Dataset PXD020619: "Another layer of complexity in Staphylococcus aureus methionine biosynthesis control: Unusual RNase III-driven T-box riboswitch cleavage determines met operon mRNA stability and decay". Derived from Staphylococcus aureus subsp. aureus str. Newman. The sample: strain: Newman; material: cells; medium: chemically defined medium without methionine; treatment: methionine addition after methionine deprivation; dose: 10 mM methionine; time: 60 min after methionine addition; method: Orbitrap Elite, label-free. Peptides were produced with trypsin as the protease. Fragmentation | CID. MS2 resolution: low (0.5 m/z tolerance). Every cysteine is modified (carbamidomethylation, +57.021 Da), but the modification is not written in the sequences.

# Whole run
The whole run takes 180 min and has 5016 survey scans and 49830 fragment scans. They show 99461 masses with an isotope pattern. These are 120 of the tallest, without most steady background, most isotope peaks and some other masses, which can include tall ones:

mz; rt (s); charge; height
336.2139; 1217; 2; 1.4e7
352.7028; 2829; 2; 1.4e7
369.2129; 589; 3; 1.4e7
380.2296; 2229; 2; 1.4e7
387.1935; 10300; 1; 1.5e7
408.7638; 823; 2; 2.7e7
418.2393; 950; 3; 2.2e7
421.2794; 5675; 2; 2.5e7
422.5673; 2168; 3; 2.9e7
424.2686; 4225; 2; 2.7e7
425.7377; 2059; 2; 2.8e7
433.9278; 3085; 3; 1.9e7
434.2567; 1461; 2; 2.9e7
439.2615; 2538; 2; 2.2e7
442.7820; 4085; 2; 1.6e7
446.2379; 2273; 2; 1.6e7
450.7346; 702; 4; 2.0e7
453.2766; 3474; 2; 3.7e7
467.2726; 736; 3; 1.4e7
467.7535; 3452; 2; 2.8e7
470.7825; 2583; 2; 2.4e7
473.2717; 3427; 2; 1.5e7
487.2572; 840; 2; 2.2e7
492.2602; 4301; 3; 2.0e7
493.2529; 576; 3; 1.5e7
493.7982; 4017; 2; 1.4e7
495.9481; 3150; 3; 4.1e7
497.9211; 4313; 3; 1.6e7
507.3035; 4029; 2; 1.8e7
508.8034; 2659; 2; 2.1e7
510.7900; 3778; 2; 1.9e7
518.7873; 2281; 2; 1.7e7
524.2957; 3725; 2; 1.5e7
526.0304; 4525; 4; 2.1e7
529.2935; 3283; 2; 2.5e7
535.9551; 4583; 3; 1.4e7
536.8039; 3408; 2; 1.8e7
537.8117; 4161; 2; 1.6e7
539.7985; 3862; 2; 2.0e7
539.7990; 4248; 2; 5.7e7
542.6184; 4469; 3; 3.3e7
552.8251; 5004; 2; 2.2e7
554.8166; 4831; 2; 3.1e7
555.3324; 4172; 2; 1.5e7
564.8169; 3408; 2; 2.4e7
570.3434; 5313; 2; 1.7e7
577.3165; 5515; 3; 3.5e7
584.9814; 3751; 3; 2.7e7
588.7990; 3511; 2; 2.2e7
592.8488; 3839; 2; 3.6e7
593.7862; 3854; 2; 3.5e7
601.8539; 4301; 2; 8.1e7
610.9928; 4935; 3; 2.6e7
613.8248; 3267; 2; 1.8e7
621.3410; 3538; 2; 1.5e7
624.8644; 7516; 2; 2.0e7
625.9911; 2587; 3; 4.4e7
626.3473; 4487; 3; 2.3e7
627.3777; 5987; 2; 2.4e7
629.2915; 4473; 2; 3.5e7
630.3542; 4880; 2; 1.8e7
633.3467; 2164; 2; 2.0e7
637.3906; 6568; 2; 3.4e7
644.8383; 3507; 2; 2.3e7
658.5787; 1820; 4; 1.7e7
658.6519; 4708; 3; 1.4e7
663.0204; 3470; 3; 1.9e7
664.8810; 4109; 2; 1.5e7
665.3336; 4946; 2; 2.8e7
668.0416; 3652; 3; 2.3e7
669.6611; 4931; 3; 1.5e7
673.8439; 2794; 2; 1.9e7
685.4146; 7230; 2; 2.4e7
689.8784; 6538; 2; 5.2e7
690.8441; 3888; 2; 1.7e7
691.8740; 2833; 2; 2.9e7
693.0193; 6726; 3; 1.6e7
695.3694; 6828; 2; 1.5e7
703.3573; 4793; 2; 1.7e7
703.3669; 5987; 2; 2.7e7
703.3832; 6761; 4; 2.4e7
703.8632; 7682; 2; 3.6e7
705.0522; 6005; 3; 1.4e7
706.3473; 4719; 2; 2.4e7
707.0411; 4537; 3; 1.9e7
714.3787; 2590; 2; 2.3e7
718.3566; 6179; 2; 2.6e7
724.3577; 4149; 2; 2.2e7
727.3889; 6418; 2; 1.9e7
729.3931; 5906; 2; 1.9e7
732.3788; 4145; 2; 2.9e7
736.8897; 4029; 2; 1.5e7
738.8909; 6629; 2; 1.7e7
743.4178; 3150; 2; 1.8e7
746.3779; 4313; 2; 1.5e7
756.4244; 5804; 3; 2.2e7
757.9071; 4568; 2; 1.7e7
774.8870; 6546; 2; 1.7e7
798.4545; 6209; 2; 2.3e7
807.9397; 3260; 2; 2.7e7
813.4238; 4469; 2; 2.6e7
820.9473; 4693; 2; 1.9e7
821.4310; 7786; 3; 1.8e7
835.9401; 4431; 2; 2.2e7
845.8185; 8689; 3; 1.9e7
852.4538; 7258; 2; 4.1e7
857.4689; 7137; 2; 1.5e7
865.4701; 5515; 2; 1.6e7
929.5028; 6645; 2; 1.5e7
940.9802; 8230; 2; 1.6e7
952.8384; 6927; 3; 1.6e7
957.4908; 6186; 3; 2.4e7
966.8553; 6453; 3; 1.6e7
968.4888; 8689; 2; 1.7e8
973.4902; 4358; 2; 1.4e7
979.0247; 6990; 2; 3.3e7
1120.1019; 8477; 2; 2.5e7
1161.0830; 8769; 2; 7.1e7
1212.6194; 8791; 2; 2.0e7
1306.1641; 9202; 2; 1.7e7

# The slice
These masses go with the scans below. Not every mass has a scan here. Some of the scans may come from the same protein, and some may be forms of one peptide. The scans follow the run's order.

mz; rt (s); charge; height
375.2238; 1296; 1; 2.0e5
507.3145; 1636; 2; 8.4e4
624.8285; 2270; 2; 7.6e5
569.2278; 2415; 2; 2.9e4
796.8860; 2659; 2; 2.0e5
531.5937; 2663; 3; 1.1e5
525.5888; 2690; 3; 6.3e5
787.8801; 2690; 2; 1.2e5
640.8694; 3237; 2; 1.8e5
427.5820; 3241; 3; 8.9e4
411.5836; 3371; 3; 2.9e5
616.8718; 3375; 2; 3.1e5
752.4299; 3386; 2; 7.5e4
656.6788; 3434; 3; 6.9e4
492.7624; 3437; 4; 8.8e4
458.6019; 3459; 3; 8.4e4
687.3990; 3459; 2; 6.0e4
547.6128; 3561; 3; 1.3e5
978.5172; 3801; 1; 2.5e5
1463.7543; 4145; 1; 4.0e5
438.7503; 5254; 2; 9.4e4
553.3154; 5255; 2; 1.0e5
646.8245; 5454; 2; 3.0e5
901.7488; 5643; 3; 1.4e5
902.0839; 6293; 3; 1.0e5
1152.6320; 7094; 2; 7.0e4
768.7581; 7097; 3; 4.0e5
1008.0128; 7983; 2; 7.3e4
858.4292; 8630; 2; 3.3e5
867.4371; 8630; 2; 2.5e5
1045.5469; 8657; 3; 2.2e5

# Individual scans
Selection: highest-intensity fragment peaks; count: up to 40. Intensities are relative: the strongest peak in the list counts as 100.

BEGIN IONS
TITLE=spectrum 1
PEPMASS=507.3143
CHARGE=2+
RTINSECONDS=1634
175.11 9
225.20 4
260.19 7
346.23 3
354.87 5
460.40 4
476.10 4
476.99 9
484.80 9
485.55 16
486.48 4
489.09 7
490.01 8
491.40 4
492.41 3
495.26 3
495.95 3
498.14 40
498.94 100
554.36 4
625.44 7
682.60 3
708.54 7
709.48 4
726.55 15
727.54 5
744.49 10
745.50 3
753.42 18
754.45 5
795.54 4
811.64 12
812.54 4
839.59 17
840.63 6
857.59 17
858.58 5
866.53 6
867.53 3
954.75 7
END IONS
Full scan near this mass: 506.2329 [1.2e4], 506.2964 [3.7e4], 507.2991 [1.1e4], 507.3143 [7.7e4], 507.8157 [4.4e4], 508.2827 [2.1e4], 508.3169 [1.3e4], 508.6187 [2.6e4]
Top candidate: RLGINATIR
Probability: 0.99
Protein: Probable dual-specificity RNA methyltransferase RlmN (rlmN, A6QGB8)
Identified fragments:
| m/z | ion |
|---|---|
| 175.11 | y1 |
| 460.40 | y4 |
| 744.49 | y7 |
| 857.59 | y8 |
| 554.36 | b5 |
| 625.44 | b6 |
| 726.55 | b7 |
| 839.59 | b8 |
| 708.54 | b7-H2O |
| 811.64 | a8 |
| 498.14 | precursor-H2O++ |
| 745.50 | y7 isotope |
| 858.58 | y8 isotope |

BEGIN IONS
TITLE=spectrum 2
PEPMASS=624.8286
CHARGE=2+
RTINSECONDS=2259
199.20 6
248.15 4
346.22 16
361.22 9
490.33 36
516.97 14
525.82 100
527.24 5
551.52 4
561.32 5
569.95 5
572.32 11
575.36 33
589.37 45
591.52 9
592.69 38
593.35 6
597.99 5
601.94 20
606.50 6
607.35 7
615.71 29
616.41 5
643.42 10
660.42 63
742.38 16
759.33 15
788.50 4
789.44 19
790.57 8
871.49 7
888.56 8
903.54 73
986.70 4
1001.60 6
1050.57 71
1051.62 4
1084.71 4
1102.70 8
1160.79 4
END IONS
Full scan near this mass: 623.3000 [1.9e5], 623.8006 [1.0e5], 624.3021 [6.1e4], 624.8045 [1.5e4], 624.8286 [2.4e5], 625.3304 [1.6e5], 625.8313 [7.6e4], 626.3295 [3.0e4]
Top candidate: VVM(ox)NEAVELTK
Probability: 0.99
Protein: Transcription antitermination protein NusB (nusB, A6QH69)
Identified fragments:
| m/z | ion |
|---|---|
| 248.15 | y2 |
| 361.22 | y3 |
| 490.33 | y4 |
| 589.37 | y5 |
| 660.42 | y6 |
| 789.44 | y7 |
| 903.54 | y8 |
| 1050.57 | y9 |
| 525.82 | y9++ |
| 575.36 | y10++ |
| 199.20 | b2 |
| 346.22 | b3 |
| 759.33 | b7 |
| 888.56 | b8 |
| 1001.60 | b9 |
| 1102.70 | b10 |
| 643.42 | y6-NH3 |
| 516.97 | y9-H2O++ |
| 742.38 | b7-NH3 |
| 871.49 | b8-NH3 |
| 1084.71 | b10-H2O |
| 561.32 | a5 |
| 572.32 | b5-NH3 or y5-NH3 |
| 615.71 | precursor-H2O++ |
| 790.57 | y7 isotope |
| 1051.62 | y9 isotope |

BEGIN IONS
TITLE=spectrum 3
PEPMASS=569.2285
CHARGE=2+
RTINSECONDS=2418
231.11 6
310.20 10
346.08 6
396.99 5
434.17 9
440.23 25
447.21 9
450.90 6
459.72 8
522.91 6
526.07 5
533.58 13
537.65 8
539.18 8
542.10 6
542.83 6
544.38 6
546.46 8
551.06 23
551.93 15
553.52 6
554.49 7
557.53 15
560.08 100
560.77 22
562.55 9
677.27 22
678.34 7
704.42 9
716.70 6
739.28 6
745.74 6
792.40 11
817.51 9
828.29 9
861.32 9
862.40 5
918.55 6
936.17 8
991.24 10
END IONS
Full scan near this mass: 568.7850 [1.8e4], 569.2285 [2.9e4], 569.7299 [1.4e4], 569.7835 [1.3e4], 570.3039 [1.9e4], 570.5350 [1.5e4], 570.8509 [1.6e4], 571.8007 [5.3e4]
Top candidate: (pyro)-QFSDDDHYK
Probability: 0.99
Protein: Transcription antitermination protein NusB (nusB, A6QH69)
Identified fragments:
| m/z | ion |
|---|---|
| 310.20 | y2 |
| 447.21 | y3 |
| 677.27 | y5 |
| 792.40 | y6 |
| 440.23 | y7++ |
| 346.08 | b3 |
| 828.29 | b7 |
| 991.24 | b8 |
| 544.38 | y4-H2O |
| 861.32 | y7-H2O |
| 231.11 | a2 |
| 560.08 | precursor-H2O++ |
| 678.34 | y5 isotope |

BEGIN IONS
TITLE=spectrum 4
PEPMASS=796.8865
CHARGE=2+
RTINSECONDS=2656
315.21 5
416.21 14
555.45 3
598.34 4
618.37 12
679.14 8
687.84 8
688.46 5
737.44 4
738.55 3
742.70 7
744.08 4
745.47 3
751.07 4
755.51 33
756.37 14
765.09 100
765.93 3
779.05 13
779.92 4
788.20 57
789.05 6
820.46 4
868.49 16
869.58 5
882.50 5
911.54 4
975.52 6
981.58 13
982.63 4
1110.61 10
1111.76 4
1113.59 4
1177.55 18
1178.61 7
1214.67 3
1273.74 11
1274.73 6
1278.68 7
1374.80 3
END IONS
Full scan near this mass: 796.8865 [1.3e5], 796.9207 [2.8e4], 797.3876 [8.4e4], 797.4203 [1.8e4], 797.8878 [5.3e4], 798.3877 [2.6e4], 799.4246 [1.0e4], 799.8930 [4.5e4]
Top candidate: M(ox)ATYEILHSDTPAK
Probability: 0.99
Protein: Transcription antitermination protein NusB (nusB, A6QH69)
Identified fragments:
| m/z | ion |
|---|---|
| 315.21 | y3 |
| 416.21 | y4 |
| 618.37 | y6 |
| 755.51 | y7 |
| 868.49 | y8 |
| 981.58 | y9 |
| 1110.61 | y10 |
| 1273.74 | y11 |
| 1374.80 | y12 |
| 687.84 | y12++ |
| 975.52 | b8 |
| 1177.55 | b10 |
| 1278.68 | b11 |
| 737.44 | y7-H2O |
| 820.46 | b7-H2O |
| 788.20 | precursor-H2O++ |
| 756.37 | y7 isotope |
| 869.58 | y8 isotope |
| 982.63 | y9 isotope |
| 1111.76 | y10 isotope |
| 1178.61 | b10 isotope |
| 1274.73 | y11 isotope |

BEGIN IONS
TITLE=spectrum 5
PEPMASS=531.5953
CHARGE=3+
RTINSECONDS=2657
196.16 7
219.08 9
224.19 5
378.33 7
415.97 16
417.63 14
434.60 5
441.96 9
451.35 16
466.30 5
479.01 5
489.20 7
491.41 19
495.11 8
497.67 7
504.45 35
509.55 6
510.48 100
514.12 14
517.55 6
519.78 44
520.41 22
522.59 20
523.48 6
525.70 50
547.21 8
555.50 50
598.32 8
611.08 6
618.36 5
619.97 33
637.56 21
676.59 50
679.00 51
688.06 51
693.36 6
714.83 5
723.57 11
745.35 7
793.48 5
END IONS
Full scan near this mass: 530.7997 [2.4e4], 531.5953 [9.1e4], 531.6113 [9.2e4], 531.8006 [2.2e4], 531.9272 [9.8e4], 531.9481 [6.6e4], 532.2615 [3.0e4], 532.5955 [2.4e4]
Same neutral mass as scan 4, at another charge and at about the same time. Recurring here: that scan's y4, y6 and y12++.
Top candidate: M(ox)ATYEILHSDTPAK
Probability: 0.90
Protein: Transcription antitermination protein NusB (nusB, A6QH69)
Identified fragments:
| m/z | ion |
|---|---|
| 415.97 | y4 |
| 618.36 | y6 |
| 378.33 | y7++ |
| 491.41 | y9++ |
| 555.50 | y10++ |
| 637.56 | y11++ |
| 688.06 | y12++ |
| 723.57 | y13++ |
| 219.08 | b2 |
| 514.12 | y5-NH3 |
| 525.70 | precursor-H2O+++ |

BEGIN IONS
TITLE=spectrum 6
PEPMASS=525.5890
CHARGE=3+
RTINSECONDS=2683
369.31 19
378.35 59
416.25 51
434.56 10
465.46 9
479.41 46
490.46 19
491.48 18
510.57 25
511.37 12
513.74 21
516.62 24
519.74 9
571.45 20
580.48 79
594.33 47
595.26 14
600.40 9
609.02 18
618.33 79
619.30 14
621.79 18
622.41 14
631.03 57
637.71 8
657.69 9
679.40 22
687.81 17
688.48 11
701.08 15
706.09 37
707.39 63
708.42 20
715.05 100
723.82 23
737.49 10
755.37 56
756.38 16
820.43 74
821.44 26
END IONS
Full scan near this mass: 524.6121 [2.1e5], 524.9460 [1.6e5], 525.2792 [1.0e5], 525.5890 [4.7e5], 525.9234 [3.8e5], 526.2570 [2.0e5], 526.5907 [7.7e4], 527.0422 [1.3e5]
Top candidate: M(ox)AT(-h2o)YEILHSDTPAK
Probability: 0.45
Alternative assignments: M(ox)ATYE(-h2o)ILHSDTPAK 0.35
Positional isomers that this scan does not fully resolve.
Protein: Transcription antitermination protein NusB (nusB, A6QH69), if the peptide is right
Identified fragments (top candidate):
| m/z | ion |
|---|---|
| 416.25 | y4 |
| 618.33 | y6 |
| 755.37 | y7 |
| 378.35 | y7++ |
| 594.33 | b5 |
| 707.39 | b6 |
| 820.43 | b7 |
| 479.41 | b8++ |
| 580.48 | b10++ |
| 631.03 | b11++ |
| 715.05 | b13++ |
| 513.74 | b9-H2O++ |
| 571.45 | b10-H2O++ |
| 621.79 | b11-H2O++ |
| 519.74 | precursor-H2O+++ |
| 595.26 | b5 isotope |
| 619.30 | y6 isotope |
| 708.42 | b6 isotope |
| 756.38 | y7 isotope |
| 821.44 | b7 isotope |

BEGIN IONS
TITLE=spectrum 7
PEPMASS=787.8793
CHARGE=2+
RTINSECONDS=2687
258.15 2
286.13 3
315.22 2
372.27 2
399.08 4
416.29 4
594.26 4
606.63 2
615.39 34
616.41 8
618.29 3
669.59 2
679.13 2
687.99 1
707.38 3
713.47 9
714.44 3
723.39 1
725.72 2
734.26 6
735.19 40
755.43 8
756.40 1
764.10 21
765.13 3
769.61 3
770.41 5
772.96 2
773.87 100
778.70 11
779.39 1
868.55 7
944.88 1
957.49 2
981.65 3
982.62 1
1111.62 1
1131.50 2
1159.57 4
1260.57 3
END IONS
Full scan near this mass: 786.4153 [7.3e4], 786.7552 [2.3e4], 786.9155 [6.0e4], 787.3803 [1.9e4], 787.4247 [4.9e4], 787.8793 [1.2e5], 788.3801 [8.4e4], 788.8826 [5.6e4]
Top candidate: M(ox)ATYE(-h2o)ILHSDTPAK
Probability: 0.45
Alternative assignments: M(ox)AT(-h2o)YEILHSDTPAK 0.40
Positional isomers that this scan does not fully resolve.
Protein: Transcription antitermination protein NusB (nusB, A6QH69)
Identified fragments (top candidate):
| m/z | ion |
|---|---|
| 315.22 | y3 |
| 416.29 | y4 |
| 618.29 | y6 |
| 755.43 | y7 |
| 868.55 | y8 |
| 981.65 | y9 |
| 594.26 | b5 |
| 707.38 | b6 |
| 957.49 | b8 |
| 1159.57 | b10 |
| 1260.57 | b11 |
| 778.70 | precursor-H2O++ |
| 756.40 | y7 isotope |
| 982.62 | y9 isotope |

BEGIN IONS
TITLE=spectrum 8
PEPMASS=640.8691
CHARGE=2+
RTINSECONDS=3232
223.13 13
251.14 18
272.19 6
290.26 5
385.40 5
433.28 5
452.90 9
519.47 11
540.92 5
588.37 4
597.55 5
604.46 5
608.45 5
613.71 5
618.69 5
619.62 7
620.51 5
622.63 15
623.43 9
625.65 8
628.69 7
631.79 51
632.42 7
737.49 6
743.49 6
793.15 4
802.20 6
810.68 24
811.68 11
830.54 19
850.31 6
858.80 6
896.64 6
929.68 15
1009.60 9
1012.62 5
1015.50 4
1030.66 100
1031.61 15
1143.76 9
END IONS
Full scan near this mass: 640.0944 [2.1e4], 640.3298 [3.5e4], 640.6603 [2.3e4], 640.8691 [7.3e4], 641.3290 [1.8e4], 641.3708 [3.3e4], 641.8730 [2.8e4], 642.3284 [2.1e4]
Top candidate: HITVSTSGIIPR
Probability: 0.99
Protein: Probable dual-specificity RNA methyltransferase RlmN (rlmN, A6QGB8)
Identified fragments:
| m/z | ion |
|---|---|
| 272.19 | y2 |
| 385.40 | y3 |
| 743.49 | y7 |
| 830.54 | y8 |
| 929.68 | y9 |
| 1030.66 | y10 |
| 1143.76 | y11 |
| 251.14 | b2 |
| 896.64 | b9 |
| 1009.60 | b10 |
| 1012.62 | y10-H2O |
| 433.28 | b4-H2O |
| 223.13 | a2 |
| 631.79 | precursor-H2O++ |
| 1031.61 | y10 isotope |

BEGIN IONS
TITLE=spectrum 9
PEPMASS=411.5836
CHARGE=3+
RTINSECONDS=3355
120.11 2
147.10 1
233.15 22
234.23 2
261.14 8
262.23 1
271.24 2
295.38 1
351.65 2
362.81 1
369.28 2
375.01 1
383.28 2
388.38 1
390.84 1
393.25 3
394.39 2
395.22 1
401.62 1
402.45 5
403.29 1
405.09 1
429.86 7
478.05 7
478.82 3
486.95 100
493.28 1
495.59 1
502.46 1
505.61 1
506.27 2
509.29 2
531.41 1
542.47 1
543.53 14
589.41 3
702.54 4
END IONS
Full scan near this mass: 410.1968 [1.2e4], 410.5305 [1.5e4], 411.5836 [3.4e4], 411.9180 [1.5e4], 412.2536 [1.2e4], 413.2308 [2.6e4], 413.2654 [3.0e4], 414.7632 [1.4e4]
Top candidate: FINGVLSNIKK
Probability: 0.99
Protein: Transcription antitermination protein NusB (nusB, A6QH69)
Identified fragments:
| m/z | ion |
|---|---|
| 589.41 | y5 |
| 702.54 | y6 |
| 429.86 | y8++ |
| 486.95 | y9++ |
| 543.53 | y10++ |
| 261.14 | b2 |
| 478.05 | y9-H2O++ |
| 233.15 | a2 |

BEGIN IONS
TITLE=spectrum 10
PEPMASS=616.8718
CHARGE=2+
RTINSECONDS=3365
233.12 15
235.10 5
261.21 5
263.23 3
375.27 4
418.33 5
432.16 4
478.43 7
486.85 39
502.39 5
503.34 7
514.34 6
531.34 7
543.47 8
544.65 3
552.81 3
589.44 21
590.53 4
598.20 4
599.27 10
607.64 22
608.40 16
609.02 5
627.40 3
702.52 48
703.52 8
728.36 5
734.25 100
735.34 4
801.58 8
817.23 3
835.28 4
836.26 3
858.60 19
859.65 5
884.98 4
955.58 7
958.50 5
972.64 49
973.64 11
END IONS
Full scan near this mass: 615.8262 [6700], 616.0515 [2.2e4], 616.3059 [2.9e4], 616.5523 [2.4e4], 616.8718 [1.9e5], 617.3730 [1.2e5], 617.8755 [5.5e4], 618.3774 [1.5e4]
Same neutral mass as scan 9, at another charge and at about the same time. Recurring here: scan 9's b2, y5, y6, y9++ and y10++.
Top candidate: FINGVLSNIKK
Probability: 0.99
Protein: Transcription antitermination protein NusB (nusB, A6QH69)
Identified fragments:
| m/z | ion |
|---|---|
| 502.39 | y4 |
| 589.44 | y5 |
| 702.52 | y6 |
| 801.58 | y7 |
| 858.60 | y8 |
| 972.64 | y9 |
| 486.85 | y9++ |
| 543.47 | y10++ |
| 261.21 | b2 |
| 375.27 | b3 |
| 432.16 | b4 |
| 531.34 | b5 |
| 958.50 | b9 |
| 955.58 | y9-NH3 |
| 514.34 | b5-NH3 |
| 627.40 | b6-NH3 |
| 233.12 | a2 |
| 503.34 | a5 |
| 607.64 | precursor-H2O++ |
| 590.53 | y5 isotope |
| 703.52 | y6 isotope |
| 859.65 | y8 isotope |
| 973.64 | y9 isotope |

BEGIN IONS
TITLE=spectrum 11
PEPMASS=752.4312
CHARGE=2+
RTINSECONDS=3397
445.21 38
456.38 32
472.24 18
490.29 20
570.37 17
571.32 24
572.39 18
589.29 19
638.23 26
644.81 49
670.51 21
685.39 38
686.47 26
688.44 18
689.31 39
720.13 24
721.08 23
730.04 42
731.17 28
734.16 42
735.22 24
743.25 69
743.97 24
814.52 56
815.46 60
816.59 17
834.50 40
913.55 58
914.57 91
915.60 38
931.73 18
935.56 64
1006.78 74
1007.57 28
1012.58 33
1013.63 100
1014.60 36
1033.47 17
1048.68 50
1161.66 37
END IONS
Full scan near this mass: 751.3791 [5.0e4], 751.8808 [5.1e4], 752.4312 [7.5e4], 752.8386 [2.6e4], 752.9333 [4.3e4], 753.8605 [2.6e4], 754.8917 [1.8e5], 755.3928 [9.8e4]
Top candidate: GTAILITGGFKPSNK
Probability: 0.99
Protein: Cytosolic protein containing multiple CBS domains (AS572_09580, A0A162FEW9)
Identified fragments:
| m/z | ion |
|---|---|
| 445.21 | y4 |
| 834.50 | y8 |
| 935.56 | y9 |
| 1048.68 | y10 |
| 1161.66 | y11 |
| 638.23 | y12++ |
| 456.38 | b5 |
| 670.51 | b7 |
| 913.55 | b10-H2O |
| 743.25 | precursor-H2O++ |

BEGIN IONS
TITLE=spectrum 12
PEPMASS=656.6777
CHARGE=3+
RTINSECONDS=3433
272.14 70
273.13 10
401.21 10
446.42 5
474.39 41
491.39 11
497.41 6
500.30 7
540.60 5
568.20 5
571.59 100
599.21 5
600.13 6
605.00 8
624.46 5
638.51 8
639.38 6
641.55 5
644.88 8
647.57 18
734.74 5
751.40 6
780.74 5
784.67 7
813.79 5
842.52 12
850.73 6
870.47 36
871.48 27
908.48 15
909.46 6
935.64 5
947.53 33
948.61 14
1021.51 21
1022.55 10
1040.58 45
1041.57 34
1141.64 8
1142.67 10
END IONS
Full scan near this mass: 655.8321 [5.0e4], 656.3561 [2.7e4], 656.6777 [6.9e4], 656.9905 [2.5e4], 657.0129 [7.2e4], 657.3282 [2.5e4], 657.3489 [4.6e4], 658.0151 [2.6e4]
Top candidate: GLNCHVNLIPVNHVPER
Probability: 0.90
Protein: Probable dual-specificity RNA methyltransferase RlmN (rlmN, A6QGB8)
Identified fragments:
| m/z | ion |
|---|---|
| 401.21 | y3 |
| 500.30 | y4 |
| 751.40 | y6 |
| 947.53 | y8 |
| 474.39 | y8++ |
| 842.52 | y14++ |
| 908.48 | b8 |
| 1021.51 | b9 |
| 784.67 | b14++ |
| 909.46 | b8 isotope |
| 948.61 | y8 isotope |
| 1022.55 | b9 isotope |

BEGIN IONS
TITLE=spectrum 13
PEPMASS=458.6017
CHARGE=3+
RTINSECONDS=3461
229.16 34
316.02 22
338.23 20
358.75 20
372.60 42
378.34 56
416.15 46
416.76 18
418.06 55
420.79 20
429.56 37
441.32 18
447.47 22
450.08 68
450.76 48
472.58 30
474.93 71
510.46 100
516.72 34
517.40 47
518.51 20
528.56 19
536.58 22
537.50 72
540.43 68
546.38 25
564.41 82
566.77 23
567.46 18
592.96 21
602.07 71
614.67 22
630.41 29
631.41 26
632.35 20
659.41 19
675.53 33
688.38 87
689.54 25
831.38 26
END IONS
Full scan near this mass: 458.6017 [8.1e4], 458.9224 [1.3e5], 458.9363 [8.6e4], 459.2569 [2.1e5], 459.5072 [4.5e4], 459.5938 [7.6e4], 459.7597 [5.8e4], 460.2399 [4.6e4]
Top candidate: FKNQILLVDGAR
Probability: 0.99
Protein: Spermidine/putrescine ABC transporter, binding protein (NWMN_0968, A0A0H3K802)
Identified fragments:
| m/z | ion |
|---|---|
| 418.06 | y4 |
| 517.40 | y5 |
| 630.41 | y6 |
| 316.02 | y6++ |
| 429.56 | b7++ |
| 536.58 | b9++ |
| 372.60 | y7++ or b6++ |
| 518.51 | y5 isotope |

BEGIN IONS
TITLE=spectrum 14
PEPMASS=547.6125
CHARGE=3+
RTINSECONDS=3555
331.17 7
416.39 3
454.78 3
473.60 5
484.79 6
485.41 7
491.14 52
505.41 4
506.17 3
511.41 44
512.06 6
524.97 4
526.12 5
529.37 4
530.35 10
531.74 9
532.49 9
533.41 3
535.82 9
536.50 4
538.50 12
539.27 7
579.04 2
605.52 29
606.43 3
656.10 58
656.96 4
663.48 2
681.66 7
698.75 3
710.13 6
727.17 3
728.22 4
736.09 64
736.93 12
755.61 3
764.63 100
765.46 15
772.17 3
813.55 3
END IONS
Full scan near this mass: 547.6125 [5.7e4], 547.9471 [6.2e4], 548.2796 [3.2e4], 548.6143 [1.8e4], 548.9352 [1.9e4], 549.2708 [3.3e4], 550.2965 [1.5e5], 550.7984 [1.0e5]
Top candidate: IGCTFCASTLGGLKR
Probability: 0.99
Protein: Probable dual-specificity RNA methyltransferase RlmN (rlmN, A6QGB8)
Identified fragments:
| m/z | ion |
|---|---|
| 530.35 | y5 |
| 531.74 | y10++ |
| 605.52 | y11++ |
| 656.10 | y12++ |
| 736.09 | y13++ |
| 764.63 | y14++ |
| 331.17 | b3 |
| 491.14 | y13+++ or b9-H2O++ |

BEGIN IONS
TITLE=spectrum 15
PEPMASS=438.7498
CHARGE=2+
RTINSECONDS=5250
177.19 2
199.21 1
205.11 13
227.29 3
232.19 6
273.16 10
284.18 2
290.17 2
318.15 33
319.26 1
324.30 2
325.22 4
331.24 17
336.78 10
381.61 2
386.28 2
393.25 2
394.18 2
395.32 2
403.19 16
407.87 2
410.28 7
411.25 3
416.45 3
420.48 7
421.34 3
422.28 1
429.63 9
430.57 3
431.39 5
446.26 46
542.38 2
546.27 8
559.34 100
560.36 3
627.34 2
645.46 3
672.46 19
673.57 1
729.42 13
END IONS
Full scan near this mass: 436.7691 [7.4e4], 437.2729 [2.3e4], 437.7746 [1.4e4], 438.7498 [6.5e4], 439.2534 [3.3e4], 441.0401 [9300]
Top candidate: FGILDVGR
Probability: 0.99
Protein: Cytosolic protein containing multiple CBS domains (AS572_09580, A0A162FEW9)
Identified fragments:
| m/z | ion |
|---|---|
| 232.19 | y2 |
| 331.24 | y3 |
| 446.26 | y4 |
| 559.34 | y5 |
| 672.46 | y6 |
| 336.78 | y6++ |
| 729.42 | y7 |
| 205.11 | b2 |
| 318.15 | b3 |
| 431.39 | b4 |
| 546.27 | b5 |
| 645.46 | b6 |
| 627.34 | b6-H2O |
| 177.19 | a2 |
| 290.17 | a3 |
| 429.63 | precursor-H2O++ |
| 560.36 | y5 isotope |
| 673.57 | y6 isotope |

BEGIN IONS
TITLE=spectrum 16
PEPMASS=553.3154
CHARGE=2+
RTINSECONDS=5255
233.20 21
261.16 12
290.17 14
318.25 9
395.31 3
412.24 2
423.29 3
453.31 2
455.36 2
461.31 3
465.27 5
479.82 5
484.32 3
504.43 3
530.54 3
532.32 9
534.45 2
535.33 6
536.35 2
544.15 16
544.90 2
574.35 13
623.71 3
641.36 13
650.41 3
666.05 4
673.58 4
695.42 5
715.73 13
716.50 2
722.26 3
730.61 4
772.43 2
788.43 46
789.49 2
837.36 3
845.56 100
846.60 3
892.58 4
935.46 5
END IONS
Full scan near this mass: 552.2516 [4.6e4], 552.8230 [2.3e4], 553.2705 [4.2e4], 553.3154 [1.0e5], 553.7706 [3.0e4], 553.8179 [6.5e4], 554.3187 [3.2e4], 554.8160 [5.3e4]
Relative to scan 9, the neutral mass is about 127.11 Da lighter. Recurring here: scan 9's b2. Moved by the same mass, divided by the ion's charge: that scan's y9++ to 423.29 (y8++ here), y10++ to 479.82 (y9++ here).
Top candidate: FIN(deam)GVLSNIK
Probability: 0.99
Protein: Transcription antitermination protein NusB (nusB, A6QH69)
Identified fragments:
| m/z | ion |
|---|---|
| 461.31 | y4 |
| 574.35 | y5 |
| 673.58 | y6 |
| 730.61 | y7 |
| 845.56 | y8 |
| 423.29 | y8++ |
| 479.82 | y9++ |
| 261.16 | b2 |
| 532.32 | b5 |
| 233.20 | a2 |
| 504.43 | a5 |
| 544.15 | precursor-H2O++ |

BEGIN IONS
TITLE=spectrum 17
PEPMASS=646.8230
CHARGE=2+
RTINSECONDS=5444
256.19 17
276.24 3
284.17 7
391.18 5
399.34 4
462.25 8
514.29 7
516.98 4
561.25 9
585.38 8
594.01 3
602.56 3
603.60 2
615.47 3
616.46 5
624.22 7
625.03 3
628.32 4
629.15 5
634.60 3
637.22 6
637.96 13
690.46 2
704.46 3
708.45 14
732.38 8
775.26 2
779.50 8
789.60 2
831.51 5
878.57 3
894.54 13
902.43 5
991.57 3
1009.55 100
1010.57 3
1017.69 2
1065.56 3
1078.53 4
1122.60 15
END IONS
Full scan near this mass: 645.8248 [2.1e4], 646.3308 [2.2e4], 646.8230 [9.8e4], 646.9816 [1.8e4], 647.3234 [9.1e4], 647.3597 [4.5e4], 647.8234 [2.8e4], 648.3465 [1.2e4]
Top candidate: LGLDDEINFEK
Probability: 0.85
Protein: DUS-like FMN-binding domain-containing protein (CV021_04255, A0A7Z1N594)
Identified fragments:
| m/z | ion |
|---|---|
| 276.24 | y2 |
| 779.50 | y6 |
| 894.54 | y7 |
| 1009.55 | y8 |
| 1122.60 | y9 |
| 284.17 | b3 |
| 399.34 | b4 |
| 514.29 | b5 |
| 1017.69 | b9 |
| 991.57 | y8-H2O |
| 256.19 | a3 |
| 615.47 | a6 |
| 637.96 | precursor-H2O++ |
| 1010.57 | y8 isotope |

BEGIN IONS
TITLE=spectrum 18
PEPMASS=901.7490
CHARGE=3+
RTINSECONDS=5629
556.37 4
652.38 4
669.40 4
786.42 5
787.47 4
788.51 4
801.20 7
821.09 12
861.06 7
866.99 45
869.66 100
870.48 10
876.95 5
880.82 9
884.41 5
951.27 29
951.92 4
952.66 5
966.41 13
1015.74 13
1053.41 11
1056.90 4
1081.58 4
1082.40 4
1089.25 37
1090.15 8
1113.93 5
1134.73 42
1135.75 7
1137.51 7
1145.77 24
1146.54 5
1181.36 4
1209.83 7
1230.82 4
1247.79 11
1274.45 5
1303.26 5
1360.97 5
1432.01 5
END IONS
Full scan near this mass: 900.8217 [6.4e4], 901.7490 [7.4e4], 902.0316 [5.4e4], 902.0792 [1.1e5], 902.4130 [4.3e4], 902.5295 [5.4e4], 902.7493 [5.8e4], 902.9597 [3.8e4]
Top candidate: VGEQLM(ox)EYPPYDKGEPFYAYYK
Probability: 0.90
Protein: Acetyltransferase, GNAT family protein (NWMN_1331, A0A0H3KGF0)
Identified fragments:
| m/z | ion |
|---|---|
| 1137.51 | y9 |
| 821.09 | y13++ |
| 869.66 | y14++ |
| 1015.74 | y16++ |
| 1089.25 | y17++ |
| 1145.77 | y18++ |
| 1209.83 | y19++ |
| 966.41 | b8 |
| 876.95 | b15++ |
| 1247.79 | y10-H2O |
| 786.42 | b7-NH3 |
| 951.27 | y15++ or y7 |

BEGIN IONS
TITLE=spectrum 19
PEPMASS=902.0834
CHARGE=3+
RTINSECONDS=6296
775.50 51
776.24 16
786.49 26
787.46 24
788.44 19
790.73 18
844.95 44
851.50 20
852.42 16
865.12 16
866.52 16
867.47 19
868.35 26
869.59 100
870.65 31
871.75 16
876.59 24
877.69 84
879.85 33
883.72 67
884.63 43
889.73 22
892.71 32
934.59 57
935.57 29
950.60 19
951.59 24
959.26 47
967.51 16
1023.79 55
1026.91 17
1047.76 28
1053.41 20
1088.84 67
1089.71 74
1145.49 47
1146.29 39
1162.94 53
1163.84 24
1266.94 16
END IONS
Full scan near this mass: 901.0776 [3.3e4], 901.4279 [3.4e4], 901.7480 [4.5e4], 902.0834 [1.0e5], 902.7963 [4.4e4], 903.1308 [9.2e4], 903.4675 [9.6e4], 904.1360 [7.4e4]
Top candidate: VGEQLMEYPP(ox)YDKGEPFYAYYK selected as M+1
Probability: 0.25
Alternative assignments: VGEQLMEYP(ox)PYDKGEPFYAYYK selected as M+1 0.20; VGEQLM(ox)EYPPYDKGEPFYAYYK selected as M+1 0.10; VGEQLMEYPPYDKGEP(ox)FYAYYK selected as M+1 0.10
Positional isomers that this scan does not fully resolve.
Protein: Acetyltransferase, GNAT family protein (NWMN_1331, A0A0H3KGF0), if the peptide is right
Identified fragments (top candidate):
| m/z | ion |
|---|---|
| 951.59 | y7 |
| 877.69 | y14++ |
| 959.26 | y15++ |
| 1023.79 | y16++ |
| 1145.49 | y18++ |
| 950.60 | b8 |
| 1047.76 | b9 |

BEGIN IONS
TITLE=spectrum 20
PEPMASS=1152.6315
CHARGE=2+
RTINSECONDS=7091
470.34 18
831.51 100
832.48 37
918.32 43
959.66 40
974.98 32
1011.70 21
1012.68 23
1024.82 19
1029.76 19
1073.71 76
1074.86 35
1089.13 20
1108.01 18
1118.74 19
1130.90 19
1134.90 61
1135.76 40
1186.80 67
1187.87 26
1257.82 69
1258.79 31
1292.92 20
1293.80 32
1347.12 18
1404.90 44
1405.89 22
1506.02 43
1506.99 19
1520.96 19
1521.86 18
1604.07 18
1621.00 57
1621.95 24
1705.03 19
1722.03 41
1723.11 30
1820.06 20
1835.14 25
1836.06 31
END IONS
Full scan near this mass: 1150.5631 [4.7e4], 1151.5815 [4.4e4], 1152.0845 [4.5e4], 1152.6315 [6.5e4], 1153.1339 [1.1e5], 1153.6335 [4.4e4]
Top candidate: GAEVILTDTFALNKPAQGLFAK
Probability: 0.99
Protein: Acetyltransferase, GNAT family protein (NWMN_1331, A0A0H3KGF0)
Identified fragments:
| m/z | ion |
|---|---|
| 831.51 | y8 |
| 959.66 | y9 |
| 1073.71 | y10 |
| 1186.80 | y11 |
| 1257.82 | y12 |
| 1404.90 | y13 |
| 1506.02 | y14 |
| 1621.00 | y15 |
| 1722.03 | y16 |
| 1835.14 | y17 |
| 918.32 | y17++ |
| 974.98 | y18++ |
| 470.34 | b5 |
| 1118.74 | b11 |
| 1705.03 | y16-NH3 |
| 1029.76 | b10-H2O |
| 832.48 | y8 isotope |
| 1074.86 | y10 isotope |
| 1187.87 | y11 isotope |
| 1258.79 | y12 isotope |
| 1405.89 | y13 isotope |
| 1506.99 | y14 isotope |
| 1621.95 | y15 isotope |
| 1723.11 | y16 isotope |
| 1836.06 | y17 isotope |

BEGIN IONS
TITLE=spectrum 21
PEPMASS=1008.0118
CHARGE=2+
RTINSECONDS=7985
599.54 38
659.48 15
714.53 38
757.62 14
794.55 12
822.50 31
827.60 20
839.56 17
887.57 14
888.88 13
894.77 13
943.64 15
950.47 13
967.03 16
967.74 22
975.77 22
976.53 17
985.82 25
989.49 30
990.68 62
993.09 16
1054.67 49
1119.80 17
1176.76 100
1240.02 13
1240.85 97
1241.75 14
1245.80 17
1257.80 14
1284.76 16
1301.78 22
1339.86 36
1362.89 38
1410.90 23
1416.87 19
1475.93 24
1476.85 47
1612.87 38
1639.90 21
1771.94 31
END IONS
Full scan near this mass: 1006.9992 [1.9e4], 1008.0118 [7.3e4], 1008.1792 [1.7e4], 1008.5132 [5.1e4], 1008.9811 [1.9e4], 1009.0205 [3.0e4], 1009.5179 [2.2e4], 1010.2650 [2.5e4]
Top candidate: IYVYNWGEYIDPELIK
Probability: 0.99
Protein: Spermidine/putrescine ABC transporter, binding protein (NWMN_0968, A0A0H3K802)
Identified fragments:
| m/z | ion |
|---|---|
| 599.54 | y5 |
| 714.53 | y6 |
| 827.60 | y7 |
| 990.68 | y8 |
| 1119.80 | y9 |
| 1176.76 | y10 |
| 1362.89 | y11 |
| 1476.85 | y12 |
| 1639.90 | y13 |
| 839.56 | b6 |
| 1301.78 | b10 |
| 1416.87 | b11 |
| 822.50 | b6-NH3 |
| 1284.76 | b10-NH3 |

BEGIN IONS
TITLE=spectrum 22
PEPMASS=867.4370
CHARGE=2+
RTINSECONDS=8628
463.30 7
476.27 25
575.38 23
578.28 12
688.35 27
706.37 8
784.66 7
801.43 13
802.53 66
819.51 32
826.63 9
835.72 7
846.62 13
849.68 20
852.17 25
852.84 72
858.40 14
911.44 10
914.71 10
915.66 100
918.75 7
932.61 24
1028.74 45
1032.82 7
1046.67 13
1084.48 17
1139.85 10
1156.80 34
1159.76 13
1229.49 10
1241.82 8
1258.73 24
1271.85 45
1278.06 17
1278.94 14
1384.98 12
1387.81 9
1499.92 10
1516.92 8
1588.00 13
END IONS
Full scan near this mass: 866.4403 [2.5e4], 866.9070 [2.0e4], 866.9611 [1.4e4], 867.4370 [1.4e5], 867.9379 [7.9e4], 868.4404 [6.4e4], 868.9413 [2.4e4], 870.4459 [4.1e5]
Top candidate: M(ox)SDLDQILNLVEEAK
Probability: 0.99
Protein: Acetyltransferase, GNAT family protein (NWMN_1331, A0A0H3KGF0)
Identified fragments:
| m/z | ion |
|---|---|
| 476.27 | y4 |
| 575.38 | y5 |
| 802.53 | y7 |
| 915.66 | y8 |
| 1028.74 | y9 |
| 1156.80 | y10 |
| 1271.85 | y11 |
| 1384.98 | y12 |
| 1499.92 | y13 |
| 463.30 | b4 |
| 578.28 | b5 |
| 706.37 | b6 |
| 819.51 | b7 |
| 932.61 | b8 |
| 1046.67 | b9 |
| 1159.76 | b10 |
| 1258.73 | b11 |
| 1387.81 | b12 |
| 1516.92 | b13 |
| 1588.00 | b14 |
| 784.66 | y7-H2O |
| 1139.85 | y10-NH3 |
| 688.35 | b6-H2O |
| 801.43 | b7-H2O |
| 1241.82 | b11-NH3 |
| 858.40 | precursor-H2O++ |

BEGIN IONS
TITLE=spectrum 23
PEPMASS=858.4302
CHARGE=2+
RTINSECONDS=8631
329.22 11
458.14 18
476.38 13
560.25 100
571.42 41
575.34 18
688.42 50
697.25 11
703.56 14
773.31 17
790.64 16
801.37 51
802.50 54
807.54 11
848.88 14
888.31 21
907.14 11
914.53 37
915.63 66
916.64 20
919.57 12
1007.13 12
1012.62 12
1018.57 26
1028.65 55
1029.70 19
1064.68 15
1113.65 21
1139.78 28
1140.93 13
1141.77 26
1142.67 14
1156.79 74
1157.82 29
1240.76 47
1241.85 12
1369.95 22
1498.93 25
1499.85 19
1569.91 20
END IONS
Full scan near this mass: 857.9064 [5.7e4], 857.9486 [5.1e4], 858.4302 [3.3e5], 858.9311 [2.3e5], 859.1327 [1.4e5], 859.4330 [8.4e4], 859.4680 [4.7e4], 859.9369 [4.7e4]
Against scan 22, the neutral mass is about 18.01 Da lighter. The peaks in common include that scan's y4, y5, y7, y8, y9 and y10. Moved by the same mass: that scan's b5 to 560.25, b7 to 801.37, b8 to 914.53, b10 to 1141.77, b11 to 1240.76.
Top candidate: M(ox)S(-h2o)DLDQILNLVEEAK
Probability: 0.50
Alternative assignments: M(ox)SD(-h2o)LDQILNLVEEAK 0.20; M(ox)SDLD(-h2o)QILNLVEEAK 0.15
Positional isomers that this scan does not fully resolve.
Protein: Acetyltransferase, GNAT family protein (NWMN_1331, A0A0H3KGF0)
Identified fragments (top candidate):
| m/z | ion |
|---|---|
| 476.38 | y4 |
| 575.34 | y5 |
| 802.50 | y7 |
| 915.63 | y8 |
| 1028.65 | y9 |
| 1156.79 | y10 |
| 560.25 | b5 |
| 801.37 | b7 |
| 914.53 | b8 |
| 1141.77 | b10 |
| 1240.76 | b11 |
| 1369.95 | b12 |
| 1498.93 | b13 |
| 1569.91 | b14 |
| 329.22 | y3-H2O |
| 1139.78 | y10-NH3 |
| 1113.65 | a10 |
| 688.42 | y6 or b6 |
| 916.64 | y8 isotope |
| 1029.70 | y9 isotope |
| 1140.93 | y10-NH3 isotope |
| 1142.67 | b10 isotope |
| 1157.82 | y10 isotope |
| 1241.85 | b11 isotope |

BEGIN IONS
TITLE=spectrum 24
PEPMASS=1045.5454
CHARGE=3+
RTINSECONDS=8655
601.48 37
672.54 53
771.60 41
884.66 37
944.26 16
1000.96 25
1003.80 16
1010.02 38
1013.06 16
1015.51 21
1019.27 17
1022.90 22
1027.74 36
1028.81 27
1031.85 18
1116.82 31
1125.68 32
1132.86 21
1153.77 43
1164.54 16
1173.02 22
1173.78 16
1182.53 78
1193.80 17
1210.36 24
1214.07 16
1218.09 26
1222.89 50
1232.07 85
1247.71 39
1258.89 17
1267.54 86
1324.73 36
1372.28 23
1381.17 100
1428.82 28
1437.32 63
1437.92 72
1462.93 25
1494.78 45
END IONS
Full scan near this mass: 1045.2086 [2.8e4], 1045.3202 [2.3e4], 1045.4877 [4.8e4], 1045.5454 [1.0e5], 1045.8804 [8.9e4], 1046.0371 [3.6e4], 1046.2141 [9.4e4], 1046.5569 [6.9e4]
Top candidate: VIDFANEHDLPVLSSSYDTFLVANIINK
Probability: 0.90
Protein: Cytosolic protein containing multiple CBS domains (AS572_09580, A0A162FEW9)
Identified fragments:
| m/z | ion |
|---|---|
| 601.48 | y5 |
| 672.54 | y6 |
| 771.60 | y7 |
| 884.66 | y8 |
| 1031.85 | y9 |
| 1132.86 | y10 |
| 1247.71 | y11 |
| 1182.53 | b21++ |
| 1232.07 | b22++ |
| 1267.54 | b23++ |
| 1324.73 | b24++ |
| 1381.17 | b25++ |
| 1437.92 | b26++ |
| 1494.78 | b27++ |
| 1258.89 | b23-H2O++ |
| 1372.28 | b25-H2O++ |
| 1428.82 | b26-H2O++ |

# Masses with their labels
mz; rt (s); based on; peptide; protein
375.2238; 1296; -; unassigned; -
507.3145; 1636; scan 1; RLGINATIR; rlmN
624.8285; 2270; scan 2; VVM(ox)NEAVELTK; nusB
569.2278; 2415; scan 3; (pyro)-QFSDDDHYK; nusB
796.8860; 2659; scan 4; M(ox)ATYEILHSDTPAK; nusB
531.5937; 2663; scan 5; M(ox)ATYEILHSDTPAK; nusB
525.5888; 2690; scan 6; M(ox)AT(-h2o)YEILHSDTPAK (only a guess); nusB, if the peptide is right
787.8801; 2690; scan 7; M(ox)ATYE(-h2o)ILHSDTPAK (site uncertain); nusB
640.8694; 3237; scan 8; HITVSTSGIIPR; rlmN
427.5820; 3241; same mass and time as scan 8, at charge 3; HITVSTSGIIPR; rlmN
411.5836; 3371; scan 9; FINGVLSNIKK; nusB
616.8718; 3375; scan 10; FINGVLSNIKK; nusB
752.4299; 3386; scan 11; GTAILITGGFKPSNK; Cytosolic protein containing multiple CBS domains (A0A162FEW9)
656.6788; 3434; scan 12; GLNCHVNLIPVNHVPER; rlmN
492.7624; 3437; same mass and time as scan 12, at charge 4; GLNCHVNLIPVNHVPER; rlmN
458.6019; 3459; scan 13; FKNQILLVDGAR; Spermidine/putrescine ABC transporter, binding protein (A0A0H3K802)
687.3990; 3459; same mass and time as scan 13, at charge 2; FKNQILLVDGAR; Spermidine/putrescine ABC transporter, binding protein (A0A0H3K802)
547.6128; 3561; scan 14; IGCTFCASTLGGLKR; rlmN
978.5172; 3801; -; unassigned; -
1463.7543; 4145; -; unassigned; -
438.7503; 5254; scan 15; FGILDVGR; Cytosolic protein containing multiple CBS domains (A0A162FEW9)
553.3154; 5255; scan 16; FIN(deam)GVLSNIK; nusB
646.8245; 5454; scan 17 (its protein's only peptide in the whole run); LGLDDEINFEK; DUS-like FMN-binding domain-containing protein (A0A7Z1N594) (rests on one peptide)
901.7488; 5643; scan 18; VGEQLM(ox)EYPPYDKGEPFYAYYK; Acetyltransferase, GNAT family protein (A0A0H3KGF0)
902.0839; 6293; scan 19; VGEQLMEYPP(ox)YDKGEPFYAYYK selected as M+1 (only a guess); Acetyltransferase, GNAT family protein (A0A0H3KGF0), if the peptide is right
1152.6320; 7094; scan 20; GAEVILTDTFALNKPAQGLFAK; Acetyltransferase, GNAT family protein (A0A0H3KGF0)
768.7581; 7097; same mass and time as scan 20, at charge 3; GAEVILTDTFALNKPAQGLFAK; Acetyltransferase, GNAT family protein (A0A0H3KGF0)
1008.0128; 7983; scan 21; IYVYNWGEYIDPELIK; Spermidine/putrescine ABC transporter, binding protein (A0A0H3K802)
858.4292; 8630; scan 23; M(ox)S(-h2o)DLDQILNLVEEAK (site uncertain); Acetyltransferase, GNAT family protein (A0A0H3KGF0)
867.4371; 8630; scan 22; M(ox)SDLDQILNLVEEAK; Acetyltransferase, GNAT family protein (A0A0H3KGF0)
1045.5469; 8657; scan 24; VIDFANEHDLPVLSSSYDTFLVANIINK; Cytosolic protein containing multiple CBS domains (A0A162FEW9)

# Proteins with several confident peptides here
- Scans 1, 8, 12 and 14: 4 peptides of Probable dual-specificity RNA methyltransferase RlmN (rlmN, A6QGB8). These scans cover residues 129-143, 205-216, 297-313 and 332-340 of its 364 residues.
- Scans 2, 3, 4, 5, 7, 9, 10 and 16: 5 peptides of Transcription antitermination protein NusB (nusB, A6QH69). These scans cover residues 85-129 of its 129 residues. Scan 6 may belong here too.
- Scans 11, 15 and 24: 3 peptides of Cytosolic protein containing multiple CBS domains (AS572_09580, A0A162FEW9). These scans cover residues 134-176 and 396-403 of its 432 residues.
- Scans 13 and 21: 2 peptides of Spermidine/putrescine ABC transporter, binding protein (NWMN_0968, A0A0H3K802). These scans cover residues 37-52 and 166-177 of its 357 residues.
- Scans 18, 20, 22 and 23: 3 peptides of Acetyltransferase, GNAT family protein (NWMN_1331, A0A0H3KGF0). These scans cover residues 7-21, 117-138 and 144-165 of its 169 residues. Scan 19 may belong here too.